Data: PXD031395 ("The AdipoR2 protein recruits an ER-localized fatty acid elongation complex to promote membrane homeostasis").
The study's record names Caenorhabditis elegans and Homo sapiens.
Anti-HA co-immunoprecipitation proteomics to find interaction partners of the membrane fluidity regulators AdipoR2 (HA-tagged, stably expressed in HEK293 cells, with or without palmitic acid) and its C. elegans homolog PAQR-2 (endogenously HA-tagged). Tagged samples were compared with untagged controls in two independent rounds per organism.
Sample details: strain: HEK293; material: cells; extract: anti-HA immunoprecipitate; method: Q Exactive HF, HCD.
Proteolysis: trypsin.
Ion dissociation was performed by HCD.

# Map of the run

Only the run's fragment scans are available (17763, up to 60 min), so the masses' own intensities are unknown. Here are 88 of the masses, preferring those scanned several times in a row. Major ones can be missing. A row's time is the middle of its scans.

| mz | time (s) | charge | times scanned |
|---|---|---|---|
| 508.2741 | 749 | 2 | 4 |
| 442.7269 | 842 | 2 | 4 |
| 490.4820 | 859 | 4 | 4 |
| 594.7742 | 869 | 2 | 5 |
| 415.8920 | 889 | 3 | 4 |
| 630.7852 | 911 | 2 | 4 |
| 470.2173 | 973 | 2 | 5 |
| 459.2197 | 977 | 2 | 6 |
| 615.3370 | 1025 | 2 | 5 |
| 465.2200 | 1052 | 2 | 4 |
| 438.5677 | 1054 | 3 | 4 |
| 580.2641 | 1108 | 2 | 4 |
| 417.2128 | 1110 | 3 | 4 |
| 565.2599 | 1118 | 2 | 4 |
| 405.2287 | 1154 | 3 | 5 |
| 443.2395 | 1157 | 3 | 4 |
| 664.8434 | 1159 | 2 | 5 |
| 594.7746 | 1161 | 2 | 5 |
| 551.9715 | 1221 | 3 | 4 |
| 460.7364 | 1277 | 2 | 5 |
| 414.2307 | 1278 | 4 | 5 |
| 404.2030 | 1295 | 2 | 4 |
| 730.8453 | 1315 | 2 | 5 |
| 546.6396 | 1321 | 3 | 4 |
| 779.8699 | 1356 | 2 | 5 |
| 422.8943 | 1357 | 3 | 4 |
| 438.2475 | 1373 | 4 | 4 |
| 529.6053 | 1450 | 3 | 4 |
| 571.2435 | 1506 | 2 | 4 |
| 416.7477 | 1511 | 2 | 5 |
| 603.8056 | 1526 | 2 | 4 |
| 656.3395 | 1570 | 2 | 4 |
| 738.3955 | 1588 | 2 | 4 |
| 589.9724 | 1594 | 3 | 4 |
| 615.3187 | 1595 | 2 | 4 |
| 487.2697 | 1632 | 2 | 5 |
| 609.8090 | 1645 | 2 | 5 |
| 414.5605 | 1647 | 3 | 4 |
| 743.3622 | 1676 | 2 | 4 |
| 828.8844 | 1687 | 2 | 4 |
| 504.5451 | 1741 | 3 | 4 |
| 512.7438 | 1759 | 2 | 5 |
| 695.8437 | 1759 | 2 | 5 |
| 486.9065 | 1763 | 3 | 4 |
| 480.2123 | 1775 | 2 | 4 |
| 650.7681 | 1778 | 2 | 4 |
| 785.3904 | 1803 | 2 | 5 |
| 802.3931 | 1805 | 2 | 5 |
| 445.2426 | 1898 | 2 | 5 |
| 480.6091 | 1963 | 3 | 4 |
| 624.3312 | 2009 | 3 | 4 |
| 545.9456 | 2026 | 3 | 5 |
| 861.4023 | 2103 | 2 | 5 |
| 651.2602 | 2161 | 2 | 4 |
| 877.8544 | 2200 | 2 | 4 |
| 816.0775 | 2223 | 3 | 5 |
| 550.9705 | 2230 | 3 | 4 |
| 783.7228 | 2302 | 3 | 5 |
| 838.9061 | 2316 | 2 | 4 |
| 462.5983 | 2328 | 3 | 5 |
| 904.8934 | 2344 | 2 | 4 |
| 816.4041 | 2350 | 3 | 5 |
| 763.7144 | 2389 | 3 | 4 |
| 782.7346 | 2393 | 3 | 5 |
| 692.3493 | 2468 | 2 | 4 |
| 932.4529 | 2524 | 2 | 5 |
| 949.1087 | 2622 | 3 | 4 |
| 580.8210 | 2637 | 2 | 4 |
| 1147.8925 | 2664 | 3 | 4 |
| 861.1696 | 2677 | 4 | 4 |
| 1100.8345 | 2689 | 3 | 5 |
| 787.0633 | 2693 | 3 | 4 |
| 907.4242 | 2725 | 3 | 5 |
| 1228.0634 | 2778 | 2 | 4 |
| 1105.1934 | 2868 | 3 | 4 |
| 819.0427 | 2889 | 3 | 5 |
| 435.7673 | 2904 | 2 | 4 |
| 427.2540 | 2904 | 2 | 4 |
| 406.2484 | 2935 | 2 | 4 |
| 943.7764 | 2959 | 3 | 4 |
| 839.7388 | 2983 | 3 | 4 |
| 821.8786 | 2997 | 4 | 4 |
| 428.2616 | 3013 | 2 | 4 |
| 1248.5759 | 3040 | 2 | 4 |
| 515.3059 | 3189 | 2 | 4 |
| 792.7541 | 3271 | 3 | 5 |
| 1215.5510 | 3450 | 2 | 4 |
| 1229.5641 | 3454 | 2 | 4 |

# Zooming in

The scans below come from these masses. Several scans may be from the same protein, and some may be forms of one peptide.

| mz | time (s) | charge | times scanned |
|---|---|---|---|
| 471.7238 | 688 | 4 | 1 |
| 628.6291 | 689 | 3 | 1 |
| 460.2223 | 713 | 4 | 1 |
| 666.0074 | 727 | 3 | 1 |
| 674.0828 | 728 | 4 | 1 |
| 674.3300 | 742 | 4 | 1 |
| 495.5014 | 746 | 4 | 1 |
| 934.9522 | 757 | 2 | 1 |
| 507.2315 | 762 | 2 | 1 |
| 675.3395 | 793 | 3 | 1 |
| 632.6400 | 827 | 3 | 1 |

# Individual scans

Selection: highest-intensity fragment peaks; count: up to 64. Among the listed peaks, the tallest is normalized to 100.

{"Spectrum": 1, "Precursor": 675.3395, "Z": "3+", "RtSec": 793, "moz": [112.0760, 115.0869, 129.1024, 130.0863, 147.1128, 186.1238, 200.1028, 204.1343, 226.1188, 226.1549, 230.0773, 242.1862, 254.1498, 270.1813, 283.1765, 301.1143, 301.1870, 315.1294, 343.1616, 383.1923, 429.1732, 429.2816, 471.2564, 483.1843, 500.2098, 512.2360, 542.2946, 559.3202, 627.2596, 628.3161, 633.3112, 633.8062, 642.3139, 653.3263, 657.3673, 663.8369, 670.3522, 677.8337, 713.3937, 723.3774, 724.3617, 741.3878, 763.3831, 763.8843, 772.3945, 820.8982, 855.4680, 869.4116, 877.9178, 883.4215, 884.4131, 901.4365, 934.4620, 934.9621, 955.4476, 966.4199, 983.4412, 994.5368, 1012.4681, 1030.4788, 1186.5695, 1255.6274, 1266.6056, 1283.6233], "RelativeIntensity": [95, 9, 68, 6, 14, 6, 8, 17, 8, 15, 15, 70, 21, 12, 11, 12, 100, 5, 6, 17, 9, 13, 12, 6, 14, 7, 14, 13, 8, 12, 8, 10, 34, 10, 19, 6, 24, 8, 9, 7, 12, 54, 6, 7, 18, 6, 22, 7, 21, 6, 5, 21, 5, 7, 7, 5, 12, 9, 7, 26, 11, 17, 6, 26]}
Labelled peaks: 147.1128 y1; 204.1343 y2; 301.1870 y3; 429.2816 y4; 657.3673 y6; 772.3945 y7; 901.4365 y8; 1030.4788 y9; 1186.5695 y10; 1283.6233 y11; 642.3139 y11²⁺; 677.8337 y12²⁺; 242.1862 b2; 471.2564 b4; 542.2946 b5; 670.3522 b6; 741.3878 b7; 994.5368 b9; 129.1024 y1-H2O; 130.0863 y1-NH3; 186.1238 y2-H2O; 283.1765 y3-H2O; 883.4215 y8-H2O; 884.4131 y8-NH3; 1012.4681 y9-H2O; 1266.6056 y11-NH3; 633.3112 y11-H2O²⁺; 633.8062 y11-NH3²⁺; 653.3263 b6-NH3; 723.3774 b7-H2O; 724.3617 b7-NH3; 713.3937 a7; 200.1028 int AQ; 226.1549 int KP; 230.0773 int ND; 254.1498 int PK[Formyl]; 301.1143 int NDA; 315.1294 int DAQ; 343.1616 int LND; 383.1923 int PK[Formyl]E; 429.1732 int NDAQ; 512.2360 int PK[Formyl]EE; 627.2596 int PK[Formyl]EED
Call: KLNDAQAPK[Formyl]EEDNNKPGK [very likely, 90%]

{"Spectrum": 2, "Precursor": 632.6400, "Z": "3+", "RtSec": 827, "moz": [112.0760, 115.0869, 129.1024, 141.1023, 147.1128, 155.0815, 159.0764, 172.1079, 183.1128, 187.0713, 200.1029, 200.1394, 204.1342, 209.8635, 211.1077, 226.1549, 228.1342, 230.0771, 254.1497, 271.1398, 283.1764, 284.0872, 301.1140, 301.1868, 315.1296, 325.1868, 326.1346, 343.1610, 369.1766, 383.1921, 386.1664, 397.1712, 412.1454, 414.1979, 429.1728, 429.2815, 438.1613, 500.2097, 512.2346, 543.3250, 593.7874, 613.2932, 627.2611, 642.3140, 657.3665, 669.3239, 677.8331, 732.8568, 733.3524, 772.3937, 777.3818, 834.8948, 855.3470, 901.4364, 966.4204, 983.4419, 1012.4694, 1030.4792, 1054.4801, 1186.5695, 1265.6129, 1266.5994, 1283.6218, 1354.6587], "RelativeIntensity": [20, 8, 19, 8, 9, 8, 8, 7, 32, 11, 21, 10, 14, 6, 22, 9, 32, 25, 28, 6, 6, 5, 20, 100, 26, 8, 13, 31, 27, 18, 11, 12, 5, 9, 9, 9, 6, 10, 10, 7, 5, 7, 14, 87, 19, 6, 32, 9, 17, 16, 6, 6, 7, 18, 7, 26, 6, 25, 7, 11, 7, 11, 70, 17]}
Against scan 1, the neutral mass is about 128.10 Da lighter. Shared peaks include that scan's y6, y7, y8, y9, y10, y11, y11²⁺ and y12²⁺. Shifted by that mass: that scan's b4 to 343.1610 (b3 here), b5 to 414.1979 (b4 here), b7 to 613.2932 (b6 here).
Labelled peaks: 147.1128 y1; 204.1342 y2; 301.1868 y3; 429.2815 y4; 543.3250 y5; 657.3665 y6; 772.3937 y7; 901.4364 y8; 1030.4792 y9; 1186.5695 y10; 593.7874 y10²⁺; 1283.6218 y11; 642.3140 y11²⁺; 1354.6587 y12; 677.8331 y12²⁺; 777.3818 y14²⁺; 834.8948 y15²⁺; 228.1342 b2; 343.1610 b3; 414.1979 b4; 613.2932 b6; 129.1024 y1-H2O; 283.1764 y3-H2O; 1012.4694 y9-H2O; 1265.6129 y11-H2O; 1266.5994 y11-NH3; 669.3239 y12-NH3²⁺; 732.8568 y13-H2O²⁺; 733.3524 y13-NH3²⁺; 211.1077 b2-NH3; 326.1346 b3-NH3; 397.1712 b4-NH3; 200.1394 a2; 155.0815 int PG; 159.0764 int DA-CO; 172.1079 int AQ-CO; 187.0713 int DA; 200.1029 int AQ; 226.1549 int KP; 230.0771 int ND; 254.1497 int PK[Formyl]; 271.1398 int AQA; 301.1140 int NDA; 315.1296 int DAQ; 325.1868 int APK[Formyl]; 383.1921 int PK[Formyl]E; 386.1664 int DAQA; 429.1728 int NDAQ; 512.2346 int PK[Formyl]EE; 627.2611 int PK[Formyl]EED
Call: LNDAQAPK[Formyl]EEDNNKPGK [very likely, 90%]

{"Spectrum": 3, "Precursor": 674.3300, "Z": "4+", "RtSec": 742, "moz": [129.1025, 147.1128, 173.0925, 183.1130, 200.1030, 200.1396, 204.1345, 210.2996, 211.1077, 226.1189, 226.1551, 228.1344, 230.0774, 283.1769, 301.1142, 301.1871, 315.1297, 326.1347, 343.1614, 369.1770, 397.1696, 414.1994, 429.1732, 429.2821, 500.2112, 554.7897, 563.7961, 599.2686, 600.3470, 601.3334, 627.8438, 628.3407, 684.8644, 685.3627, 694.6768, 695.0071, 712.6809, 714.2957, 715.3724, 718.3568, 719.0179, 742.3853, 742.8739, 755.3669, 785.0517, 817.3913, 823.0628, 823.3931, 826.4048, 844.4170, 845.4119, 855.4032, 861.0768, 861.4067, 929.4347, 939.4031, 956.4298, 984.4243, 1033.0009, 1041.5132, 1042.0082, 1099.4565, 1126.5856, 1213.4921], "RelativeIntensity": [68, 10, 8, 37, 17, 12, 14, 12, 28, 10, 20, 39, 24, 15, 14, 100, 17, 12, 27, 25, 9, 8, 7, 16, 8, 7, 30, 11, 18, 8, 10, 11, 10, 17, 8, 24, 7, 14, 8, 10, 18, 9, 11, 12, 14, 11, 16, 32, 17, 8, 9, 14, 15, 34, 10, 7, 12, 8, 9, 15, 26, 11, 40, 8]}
Compared with scan 2, the neutral mass is about 798.39 Da heavier. Recurring here: scan 2's b2, b3, b4, y1, y2, y3 and y4. Shifted by that mass, divided by the ion's charge: scan 2's y11²⁺ to 1041.5132 (y19²⁺ here).
Labelled peaks: 147.1128 y1; 204.1345 y2; 301.1871 y3; 429.2821 y4; 600.3470 y6; 715.3724 y7; 844.4170 y8; 1126.5856 y11; 563.7961 y11²⁺; 627.8438 y12²⁺; 684.8644 y13²⁺; 742.3853 y14²⁺; 1041.5132 y19²⁺; 694.6768 y19³⁺; 718.3568 y20³⁺; 823.0628 y23³⁺; 861.0768 y24³⁺; 228.1344 b2; 343.1614 b3; 414.1994 b4; 129.1025 y1-H2O; 283.1769 y3-H2O; 826.4048 y8-H2O; 554.7897 y11-H2O²⁺; 855.4032 y16-H2O²⁺; 1033.0009 y19-NH3²⁺; 211.1077 b2-NH3; 326.1347 b3-NH3; 397.1696 b4-NH3; 200.1396 a2; 200.1030 int AQ; 226.1551 int PK; 230.0774 int ND; 301.1142 int NDA; 315.1297 int DAQ; 429.1732 int NDAQ; 599.2686 int PKEED; 714.2957 int PKEEDN[Deamidated]; 628.3407 y12²⁺ M+1; 685.3627 y13²⁺ M+1; 823.3931 y23³⁺ M+1; 861.4067 y24³⁺ M+1; 1042.0082 y19²⁺ M+1
Call: LNDAQAPKEEDN[Deamidated]NKPGKEDGNKPGK [likely, 70%]; alternatively LNDAQAPKEEDNN[Deamidated]KPGKEDGNKPGK [long shot, 25%]

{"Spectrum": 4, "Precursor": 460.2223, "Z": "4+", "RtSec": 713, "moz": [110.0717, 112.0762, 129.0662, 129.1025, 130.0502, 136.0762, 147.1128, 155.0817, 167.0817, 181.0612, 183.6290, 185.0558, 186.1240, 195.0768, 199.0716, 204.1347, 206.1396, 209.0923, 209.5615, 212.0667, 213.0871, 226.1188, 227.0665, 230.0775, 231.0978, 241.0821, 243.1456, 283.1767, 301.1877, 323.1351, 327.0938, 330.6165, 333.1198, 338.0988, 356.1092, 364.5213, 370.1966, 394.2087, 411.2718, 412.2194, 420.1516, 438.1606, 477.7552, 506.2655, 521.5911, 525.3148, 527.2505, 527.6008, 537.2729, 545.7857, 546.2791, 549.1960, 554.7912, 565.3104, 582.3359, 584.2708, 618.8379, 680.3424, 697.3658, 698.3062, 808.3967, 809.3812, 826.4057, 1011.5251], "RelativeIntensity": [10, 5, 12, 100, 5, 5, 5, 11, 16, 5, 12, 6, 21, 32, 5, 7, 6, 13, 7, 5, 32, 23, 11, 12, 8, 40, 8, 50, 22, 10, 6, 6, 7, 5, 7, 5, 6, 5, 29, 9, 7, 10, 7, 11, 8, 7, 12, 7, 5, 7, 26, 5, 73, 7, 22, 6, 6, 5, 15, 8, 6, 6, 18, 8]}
Labelled peaks: none
Call: no peptide assigned

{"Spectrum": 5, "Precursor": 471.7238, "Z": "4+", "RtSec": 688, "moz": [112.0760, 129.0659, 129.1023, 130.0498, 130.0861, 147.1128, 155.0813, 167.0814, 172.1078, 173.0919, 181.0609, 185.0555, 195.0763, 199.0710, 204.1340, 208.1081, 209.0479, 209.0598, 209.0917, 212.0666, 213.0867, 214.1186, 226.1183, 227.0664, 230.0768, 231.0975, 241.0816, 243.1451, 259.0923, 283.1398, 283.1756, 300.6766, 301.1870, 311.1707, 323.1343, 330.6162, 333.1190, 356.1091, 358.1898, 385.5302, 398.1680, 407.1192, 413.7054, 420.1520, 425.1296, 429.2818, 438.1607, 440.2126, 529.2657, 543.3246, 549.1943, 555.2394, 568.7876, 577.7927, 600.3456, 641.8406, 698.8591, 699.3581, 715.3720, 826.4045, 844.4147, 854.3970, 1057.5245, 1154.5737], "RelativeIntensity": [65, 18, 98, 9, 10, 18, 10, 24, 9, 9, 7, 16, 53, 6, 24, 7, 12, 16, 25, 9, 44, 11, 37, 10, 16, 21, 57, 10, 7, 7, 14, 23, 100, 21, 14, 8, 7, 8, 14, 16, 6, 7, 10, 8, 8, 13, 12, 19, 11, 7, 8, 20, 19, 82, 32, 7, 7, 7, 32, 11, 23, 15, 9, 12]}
Labelled peaks: 147.1128 y1; 204.1340 y2; 301.1870 y3; 429.2818 y4; 543.3246 y5; 600.3456 y6; 300.6766 y6²⁺; 715.3720 y7; 358.1898 y7²⁺; 844.4147 y8; 1057.5245 y10; 529.2657 y10²⁺; 1154.5737 y11; 577.7927 y11²⁺; 385.5302 y11³⁺; 641.8406 y12²⁺; 698.8591 y13²⁺; 259.0923 b2; 129.1023 y1-H2O; 130.0861 y1-NH3; 283.1756 y3-H2O; 826.4045 y8-H2O; 413.7054 y8-H2O²⁺; 568.7876 y11-H2O²⁺; 241.0816 b2-H2O; 356.1091 b3-H2O; 231.0975 a2; 155.0813 int PG; 214.1186 int GK[Formyl]; 230.0768 int DN; 243.1451 int NK; 311.1707 int PGK[Formyl]; 440.2126 int PGK[Formyl]E; 555.2394 int PGK[Formyl]ED; 699.3581 y13²⁺ M+1
Call: EEDNNKPGK[Formyl]EDGNKPGK [very likely, 90%]

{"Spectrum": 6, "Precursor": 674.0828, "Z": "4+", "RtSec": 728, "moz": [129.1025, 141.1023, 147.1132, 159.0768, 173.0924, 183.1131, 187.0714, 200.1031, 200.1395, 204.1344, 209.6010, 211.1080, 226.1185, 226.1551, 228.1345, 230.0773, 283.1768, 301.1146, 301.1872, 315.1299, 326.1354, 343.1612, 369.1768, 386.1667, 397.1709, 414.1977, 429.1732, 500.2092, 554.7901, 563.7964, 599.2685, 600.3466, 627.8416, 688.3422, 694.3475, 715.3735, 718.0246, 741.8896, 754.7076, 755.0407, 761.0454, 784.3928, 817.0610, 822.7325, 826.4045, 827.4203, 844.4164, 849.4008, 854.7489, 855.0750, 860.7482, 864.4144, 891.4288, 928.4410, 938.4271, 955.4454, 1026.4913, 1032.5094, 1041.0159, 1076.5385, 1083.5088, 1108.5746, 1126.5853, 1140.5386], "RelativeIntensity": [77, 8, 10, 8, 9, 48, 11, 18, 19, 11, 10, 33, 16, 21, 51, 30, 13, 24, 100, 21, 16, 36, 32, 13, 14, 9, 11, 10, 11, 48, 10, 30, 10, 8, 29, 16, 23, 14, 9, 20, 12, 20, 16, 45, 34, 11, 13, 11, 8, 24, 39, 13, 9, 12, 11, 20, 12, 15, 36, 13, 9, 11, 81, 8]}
Relative to scan 2, this peptide measures about 797.40 Da heavier. Shared peaks include scan 2's b2, b3, b4, y1, y2 and y3. Moved by the same mass, divided by the ion's charge: scan 2's y11²⁺ to 1041.0159 (y19²⁺ here), y12²⁺ to 1076.5385 (y20²⁺ here).
Labelled peaks: 147.1132 y1; 204.1344 y2; 301.1872 y3; 600.3466 y6; 715.3735 y7; 844.4164 y8; 1126.5853 y11; 563.7964 y11²⁺; 627.8416 y12²⁺; 741.8896 y14²⁺; 928.4410 y17²⁺; 1041.0159 y19²⁺; 694.3475 y19³⁺; 1076.5385 y20²⁺; 718.0246 y20³⁺; 784.3928 y22³⁺; 822.7325 y23³⁺; 860.7482 y24³⁺; 228.1345 b2; 343.1612 b3; 414.1977 b4; 129.1025 y1-H2O; 283.1768 y3-H2O; 826.4045 y8-H2O; 1108.5746 y11-H2O; 554.7901 y11-H2O²⁺; 1032.5094 y19-NH3²⁺; 211.1080 b2-NH3; 326.1354 b3-NH3; 397.1709 b4-NH3; 200.1395 a2; 159.0768 int DA-CO; 187.0714 int DA; 200.1031 int AQ; 226.1551 int PK; 230.0773 int ND; 301.1146 int NDA; 315.1299 int DAQ; 386.1667 int DAQA; 429.1732 int NDAQ; 599.2685 int PKEED
Call: LNDAQAPKEEDNNKPGKEDGNKPGK [near certain, 99%]

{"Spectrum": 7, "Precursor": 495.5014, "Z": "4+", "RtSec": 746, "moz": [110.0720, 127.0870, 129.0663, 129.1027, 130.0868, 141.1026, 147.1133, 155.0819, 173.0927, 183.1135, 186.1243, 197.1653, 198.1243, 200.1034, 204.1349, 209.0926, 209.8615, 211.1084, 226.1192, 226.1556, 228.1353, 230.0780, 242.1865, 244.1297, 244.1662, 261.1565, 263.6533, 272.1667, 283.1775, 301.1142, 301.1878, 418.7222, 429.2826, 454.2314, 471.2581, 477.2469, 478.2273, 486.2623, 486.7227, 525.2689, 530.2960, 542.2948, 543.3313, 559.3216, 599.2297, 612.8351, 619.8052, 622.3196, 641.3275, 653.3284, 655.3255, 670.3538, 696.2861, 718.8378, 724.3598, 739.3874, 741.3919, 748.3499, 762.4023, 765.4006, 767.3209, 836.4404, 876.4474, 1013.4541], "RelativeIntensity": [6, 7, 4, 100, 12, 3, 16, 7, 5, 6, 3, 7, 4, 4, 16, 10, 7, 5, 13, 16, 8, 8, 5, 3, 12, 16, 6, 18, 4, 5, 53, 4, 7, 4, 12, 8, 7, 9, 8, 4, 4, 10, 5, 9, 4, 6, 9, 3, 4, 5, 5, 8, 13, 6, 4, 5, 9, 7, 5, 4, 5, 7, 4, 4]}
Compared with scan 1, the neutral mass is about 45.02 Da lighter. Shared peaks include that scan's b4, b5, b6, b7, y1, y2, y3 and y4. Shifted by that mass, divided by the ion's charge: that scan's y11²⁺ to 619.8052, y12²⁺ to 655.3255.
Labelled peaks: 147.1133 y1; 204.1349 y2; 301.1878 y3; 429.2826 y4; 543.3313 y5; 272.1667 y5²⁺; 1013.4541 y9; 619.8052 y11²⁺; 655.3255 y12²⁺; 242.1865 b2; 471.2581 b4; 542.2948 b5; 670.3538 b6; 741.3919 b7; 718.8378 b13²⁺; 129.1027 y1-H2O; 130.0868 y1-NH3; 186.1243 y2-H2O; 283.1775 y3-H2O; 263.6533 y5-NH3²⁺; 454.2314 b4-NH3; 525.2689 b5-NH3; 653.3284 b6-NH3; 724.3598 b7-NH3; 301.1142 int NDA; 696.2861 int PKEEDN[Ammonia-loss]
Call: KLNDAQAPKEEDN[Ammonia-loss]NKPGK [likely, 65%]; alternatively KLNDAQAPKEEDNN[Ammonia-loss]KPGK [long shot, 5%]

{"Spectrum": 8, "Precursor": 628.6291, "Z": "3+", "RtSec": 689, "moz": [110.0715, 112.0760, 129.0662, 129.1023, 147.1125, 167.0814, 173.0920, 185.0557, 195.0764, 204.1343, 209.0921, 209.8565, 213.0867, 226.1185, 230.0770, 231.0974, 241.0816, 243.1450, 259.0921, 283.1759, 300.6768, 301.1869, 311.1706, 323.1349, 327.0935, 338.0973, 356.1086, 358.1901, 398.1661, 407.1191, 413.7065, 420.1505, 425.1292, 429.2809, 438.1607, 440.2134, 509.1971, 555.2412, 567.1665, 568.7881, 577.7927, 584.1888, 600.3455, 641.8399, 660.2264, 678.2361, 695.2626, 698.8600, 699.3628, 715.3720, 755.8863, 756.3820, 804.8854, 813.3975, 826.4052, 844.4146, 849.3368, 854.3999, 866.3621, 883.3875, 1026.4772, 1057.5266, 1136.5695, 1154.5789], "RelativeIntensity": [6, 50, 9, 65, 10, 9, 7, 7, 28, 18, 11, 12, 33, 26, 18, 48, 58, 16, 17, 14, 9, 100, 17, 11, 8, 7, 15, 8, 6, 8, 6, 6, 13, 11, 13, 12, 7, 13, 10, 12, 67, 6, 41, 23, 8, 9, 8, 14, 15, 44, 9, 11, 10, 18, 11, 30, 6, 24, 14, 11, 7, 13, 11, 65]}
Same neutral mass as scan 5, in a different charge state and at about the same time. Shared peaks include that scan's y7, y7²⁺, y8, y10, y11, y11²⁺, y12²⁺ and y13²⁺.
Labelled peaks: 147.1125 y1; 204.1343 y2; 301.1869 y3; 429.2809 y4; 600.3455 y6; 300.6768 y6²⁺; 715.3720 y7; 358.1901 y7²⁺; 844.4146 y8; 1057.5266 y10; 1154.5789 y11; 577.7927 y11²⁺; 641.8399 y12²⁺; 698.8600 y13²⁺; 755.8863 y14²⁺; 813.3975 y15²⁺; 259.0921 b2; 129.1023 y1-H2O; 283.1759 y3-H2O; 826.4052 y8-H2O; 413.7065 y8-H2O²⁺; 1136.5695 y11-H2O; 568.7881 y11-H2O²⁺; 804.8854 y15-NH3²⁺; 241.0816 b2-H2O; 356.1086 b3-H2O; 584.1888 b5-H2O; 866.3621 b8-H2O; 231.0974 a2; 230.0770 int DN; 243.1450 int NK; 311.1706 int PGK[Formyl]; 440.2134 int PGK[Formyl]E; 555.2412 int PGK[Formyl]ED; 699.3628 y13²⁺ M+1; 756.3820 y14²⁺ M+1
Call: EEDNNKPGK[Formyl]EDGNKPGK [very likely, 90%]

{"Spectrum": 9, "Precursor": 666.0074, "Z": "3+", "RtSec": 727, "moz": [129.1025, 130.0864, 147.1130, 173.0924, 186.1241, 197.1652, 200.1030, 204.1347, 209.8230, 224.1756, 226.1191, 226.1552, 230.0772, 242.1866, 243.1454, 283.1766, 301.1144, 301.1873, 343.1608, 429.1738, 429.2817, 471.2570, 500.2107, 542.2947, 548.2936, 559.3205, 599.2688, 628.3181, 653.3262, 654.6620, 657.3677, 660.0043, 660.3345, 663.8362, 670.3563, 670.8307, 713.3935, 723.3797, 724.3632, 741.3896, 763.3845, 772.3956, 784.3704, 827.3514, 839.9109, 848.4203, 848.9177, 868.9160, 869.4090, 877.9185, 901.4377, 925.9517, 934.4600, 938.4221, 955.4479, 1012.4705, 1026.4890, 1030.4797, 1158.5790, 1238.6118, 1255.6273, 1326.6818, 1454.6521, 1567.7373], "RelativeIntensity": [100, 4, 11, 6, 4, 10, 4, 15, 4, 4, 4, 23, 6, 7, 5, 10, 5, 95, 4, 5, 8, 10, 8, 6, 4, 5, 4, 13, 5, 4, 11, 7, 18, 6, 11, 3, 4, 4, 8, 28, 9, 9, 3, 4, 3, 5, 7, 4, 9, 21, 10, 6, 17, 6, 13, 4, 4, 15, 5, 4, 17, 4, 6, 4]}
Against scan 1, the neutral mass is about 28.00 Da lighter. Recurring here: scan 1's y1, y2, y3, y4, y6, y7, y8 and y9. Shifted by that mass, divided by the ion's charge: that scan's y10 to 1158.5790, y11 to 1255.6273, y11²⁺ to 628.3181, y12²⁺ to 663.8362.
Labelled peaks: 147.1130 y1; 204.1347 y2; 301.1873 y3; 429.2817 y4; 657.3677 y6; 772.3956 y7; 901.4377 y8; 1030.4797 y9; 1158.5790 y10; 1255.6273 y11; 628.3181 y11²⁺; 663.8362 y12²⁺; 763.3845 y14²⁺; 877.9185 y16²⁺; 934.4600 y17²⁺; 242.1866 b2; 471.2570 b4; 542.2947 b5; 670.3563 b6; 741.3896 b7; 548.2936 b10²⁺; 1567.7373 b14; 784.3704 b14²⁺; 848.4203 b15²⁺; 129.1025 y1-H2O; 130.0864 y1-NH3; 186.1241 y2-H2O; 283.1766 y3-H2O; 1012.4705 y9-H2O; 1238.6118 y11-NH3; 868.9160 y16-H2O²⁺; 869.4090 y16-NH3²⁺; 925.9517 y17-NH3²⁺; 224.1756 b2-H2O; 653.3262 b6-NH3; 723.3797 b7-H2O; 724.3632 b7-NH3; 839.9109 b15-NH3²⁺; 713.3935 a7; 660.0043 precursor-H2O³⁺; 660.3345 precursor-NH3³⁺; 200.1030 int AQ; 226.1552 int PK; 230.0772 int ND; 243.1454 int NK; 301.1144 int NDA; 343.1608 int LND; 429.1738 int NDAQ; 599.2688 int PKEED; 848.9177 b15²⁺ M+1
Call: KLNDAQAPKEEDNNKPGK [near certain, 99%]

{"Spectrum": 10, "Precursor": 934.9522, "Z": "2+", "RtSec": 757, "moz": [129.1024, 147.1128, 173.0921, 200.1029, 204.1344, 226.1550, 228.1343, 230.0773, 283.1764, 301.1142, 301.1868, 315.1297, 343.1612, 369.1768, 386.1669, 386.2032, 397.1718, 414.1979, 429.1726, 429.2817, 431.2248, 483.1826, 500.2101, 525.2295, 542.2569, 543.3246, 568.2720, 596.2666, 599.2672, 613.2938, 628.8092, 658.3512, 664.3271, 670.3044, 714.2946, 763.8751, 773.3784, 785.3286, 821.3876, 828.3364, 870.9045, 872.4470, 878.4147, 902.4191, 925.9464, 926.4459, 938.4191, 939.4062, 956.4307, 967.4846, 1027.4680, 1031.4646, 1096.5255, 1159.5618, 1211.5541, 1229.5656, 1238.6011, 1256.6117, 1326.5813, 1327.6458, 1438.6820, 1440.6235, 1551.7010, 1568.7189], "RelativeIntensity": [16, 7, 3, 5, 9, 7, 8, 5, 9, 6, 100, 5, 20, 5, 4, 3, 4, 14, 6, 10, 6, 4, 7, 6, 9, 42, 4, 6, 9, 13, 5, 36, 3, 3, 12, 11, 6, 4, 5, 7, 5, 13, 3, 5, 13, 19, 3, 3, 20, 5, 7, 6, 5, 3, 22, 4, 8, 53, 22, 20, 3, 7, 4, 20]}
Compared with scan 2, this peptide measures about 27.01 Da lighter. The peaks in common include that scan's b3, b4, b6, y1, y2, y3, y4 and y5. Moved by the same mass, divided by the ion's charge: that scan's y10 to 1159.5618, y11 to 1256.6117, y11²⁺ to 628.8092, y12 to 1327.6458, y12²⁺ to 664.3271.
Labelled peaks: 147.1128 y1; 204.1344 y2; 301.1868 y3; 429.2817 y4; 543.3246 y5; 658.3512 y6; 773.3784 y7; 902.4191 y8; 1031.4646 y9; 1159.5618 y10; 1256.6117 y11; 628.8092 y11²⁺; 1327.6458 y12; 664.3271 y12²⁺; 763.8751 y14²⁺; 821.3876 y15²⁺; 878.4147 y16²⁺; 228.1343 b2; 343.1612 b3; 414.1979 b4; 542.2569 b5; 613.2938 b6; 967.4846 b9; 1096.5255 b10; 1211.5541 b11; 1326.5813 b12; 1440.6235 b13; 1568.7189 b14; 129.1024 y1-H2O; 283.1764 y3-H2O; 1238.6011 y11-H2O; 1438.6820 y13-NH3; 397.1718 b4-NH3; 525.2295 b5-NH3; 596.2666 b6-NH3; 1551.7010 b14-NH3; 386.2032 a4; 925.9464 precursor-H2O²⁺; 926.4459 precursor-NH3²⁺; 200.1029 int AQ; 226.1550 int PK; 230.0773 int ND; 301.1142 int NDA; 315.1297 int DAQ; 386.1669 int DAQA; 429.1726 int NDAQ; 599.2672 int PKEED; 714.2946 int PKEEDN[Deamidated]
Call: LNDAQAPKEEDN[Deamidated]NKPGK [near certain, 98%]

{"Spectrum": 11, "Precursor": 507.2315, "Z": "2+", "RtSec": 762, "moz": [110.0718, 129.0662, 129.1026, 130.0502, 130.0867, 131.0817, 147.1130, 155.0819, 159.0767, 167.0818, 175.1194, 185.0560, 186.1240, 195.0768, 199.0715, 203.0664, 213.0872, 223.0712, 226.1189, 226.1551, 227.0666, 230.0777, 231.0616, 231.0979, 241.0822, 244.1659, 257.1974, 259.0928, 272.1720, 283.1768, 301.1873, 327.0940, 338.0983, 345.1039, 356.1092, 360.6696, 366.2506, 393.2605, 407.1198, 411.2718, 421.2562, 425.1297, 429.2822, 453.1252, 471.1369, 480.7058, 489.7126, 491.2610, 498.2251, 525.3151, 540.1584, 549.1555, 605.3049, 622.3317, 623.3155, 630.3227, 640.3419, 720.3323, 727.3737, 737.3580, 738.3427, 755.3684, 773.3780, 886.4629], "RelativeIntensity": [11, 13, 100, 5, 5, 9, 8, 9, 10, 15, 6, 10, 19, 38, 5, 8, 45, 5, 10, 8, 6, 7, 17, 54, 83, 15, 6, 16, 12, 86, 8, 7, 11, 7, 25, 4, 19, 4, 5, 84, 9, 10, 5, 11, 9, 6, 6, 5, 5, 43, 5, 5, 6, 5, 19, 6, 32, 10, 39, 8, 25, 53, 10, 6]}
Relative to scan 9, the neutral mass is about 982.55 Da lighter. Recurring here: that scan's y1, y3 and y4.
Labelled peaks: 147.1130 y1; 301.1873 y3; 429.2822 y4; 640.3419 y6; 755.3684 y7; 259.0928 b2; 471.1369 b4; 129.1026 y1-H2O; 130.0867 y1-NH3; 186.1240 y2-H2O; 283.1768 y3-H2O; 411.2718 y4-H2O; 623.3155 y6-NH3; 737.3580 y7-H2O; 738.3427 y7-NH3; 241.0822 b2-H2O; 356.1092 b3-H2O; 453.1252 b4-H2O; 231.0979 a2; 498.2251 precursor-H2O²⁺; 327.0940 int DN[Ammonia-loss]N
Call: EEDN[Ammonia-loss]NKPGK [likely, 65%]; alternatively EEDNN[Ammonia-loss]KPGK [long shot, 10%]

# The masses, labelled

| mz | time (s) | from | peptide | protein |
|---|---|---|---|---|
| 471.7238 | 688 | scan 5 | EEDNNKPGK[Formyl]EDGNKPGK | spa of Staphylococcus aureus, a contaminant |
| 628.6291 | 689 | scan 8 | EEDNNKPGK[Formyl]EDGNKPGK | spa of Staphylococcus aureus, a contaminant |
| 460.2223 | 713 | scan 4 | unknown | - |
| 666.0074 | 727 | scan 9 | KLNDAQAPKEEDNNKPGK | spa of Staphylococcus aureus, a contaminant |
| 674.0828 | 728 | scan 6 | LNDAQAPKEEDNNKPGKEDGNKPGK | spa of Staphylococcus aureus, a contaminant |
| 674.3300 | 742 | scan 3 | LNDAQAPKEEDN[Deamidated]NKPGKEDGNKPGK (site uncertain) | spa of Staphylococcus aureus, a contaminant |
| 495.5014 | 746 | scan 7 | KLNDAQAPKEEDN[Ammonia-loss]NKPGK (uncertain) | spa of Staphylococcus aureus, a contaminant, if the peptide is right |
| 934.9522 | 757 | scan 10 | LNDAQAPKEEDN[Deamidated]NKPGK | spa of Staphylococcus aureus, a contaminant |
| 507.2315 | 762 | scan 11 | EEDN[Ammonia-loss]NKPGK (uncertain) | spa of Staphylococcus aureus, a contaminant, if the peptide is right |
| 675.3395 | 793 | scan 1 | KLNDAQAPK[Formyl]EEDNNKPGK | spa of Staphylococcus aureus, a contaminant |
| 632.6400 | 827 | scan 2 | LNDAQAPK[Formyl]EEDNNKPGK | spa of Staphylococcus aureus, a contaminant |

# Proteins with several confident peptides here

- Scans 1, 2, 3, 5, 6, 8, 9 and 10: 4 peptides of Immunoglobulin G-binding protein A (spa, P38507, Staphylococcus aureus), a common contaminant. These scans cover residues 319-344 of its 508 residues. Scans 7 and 11 may belong here too.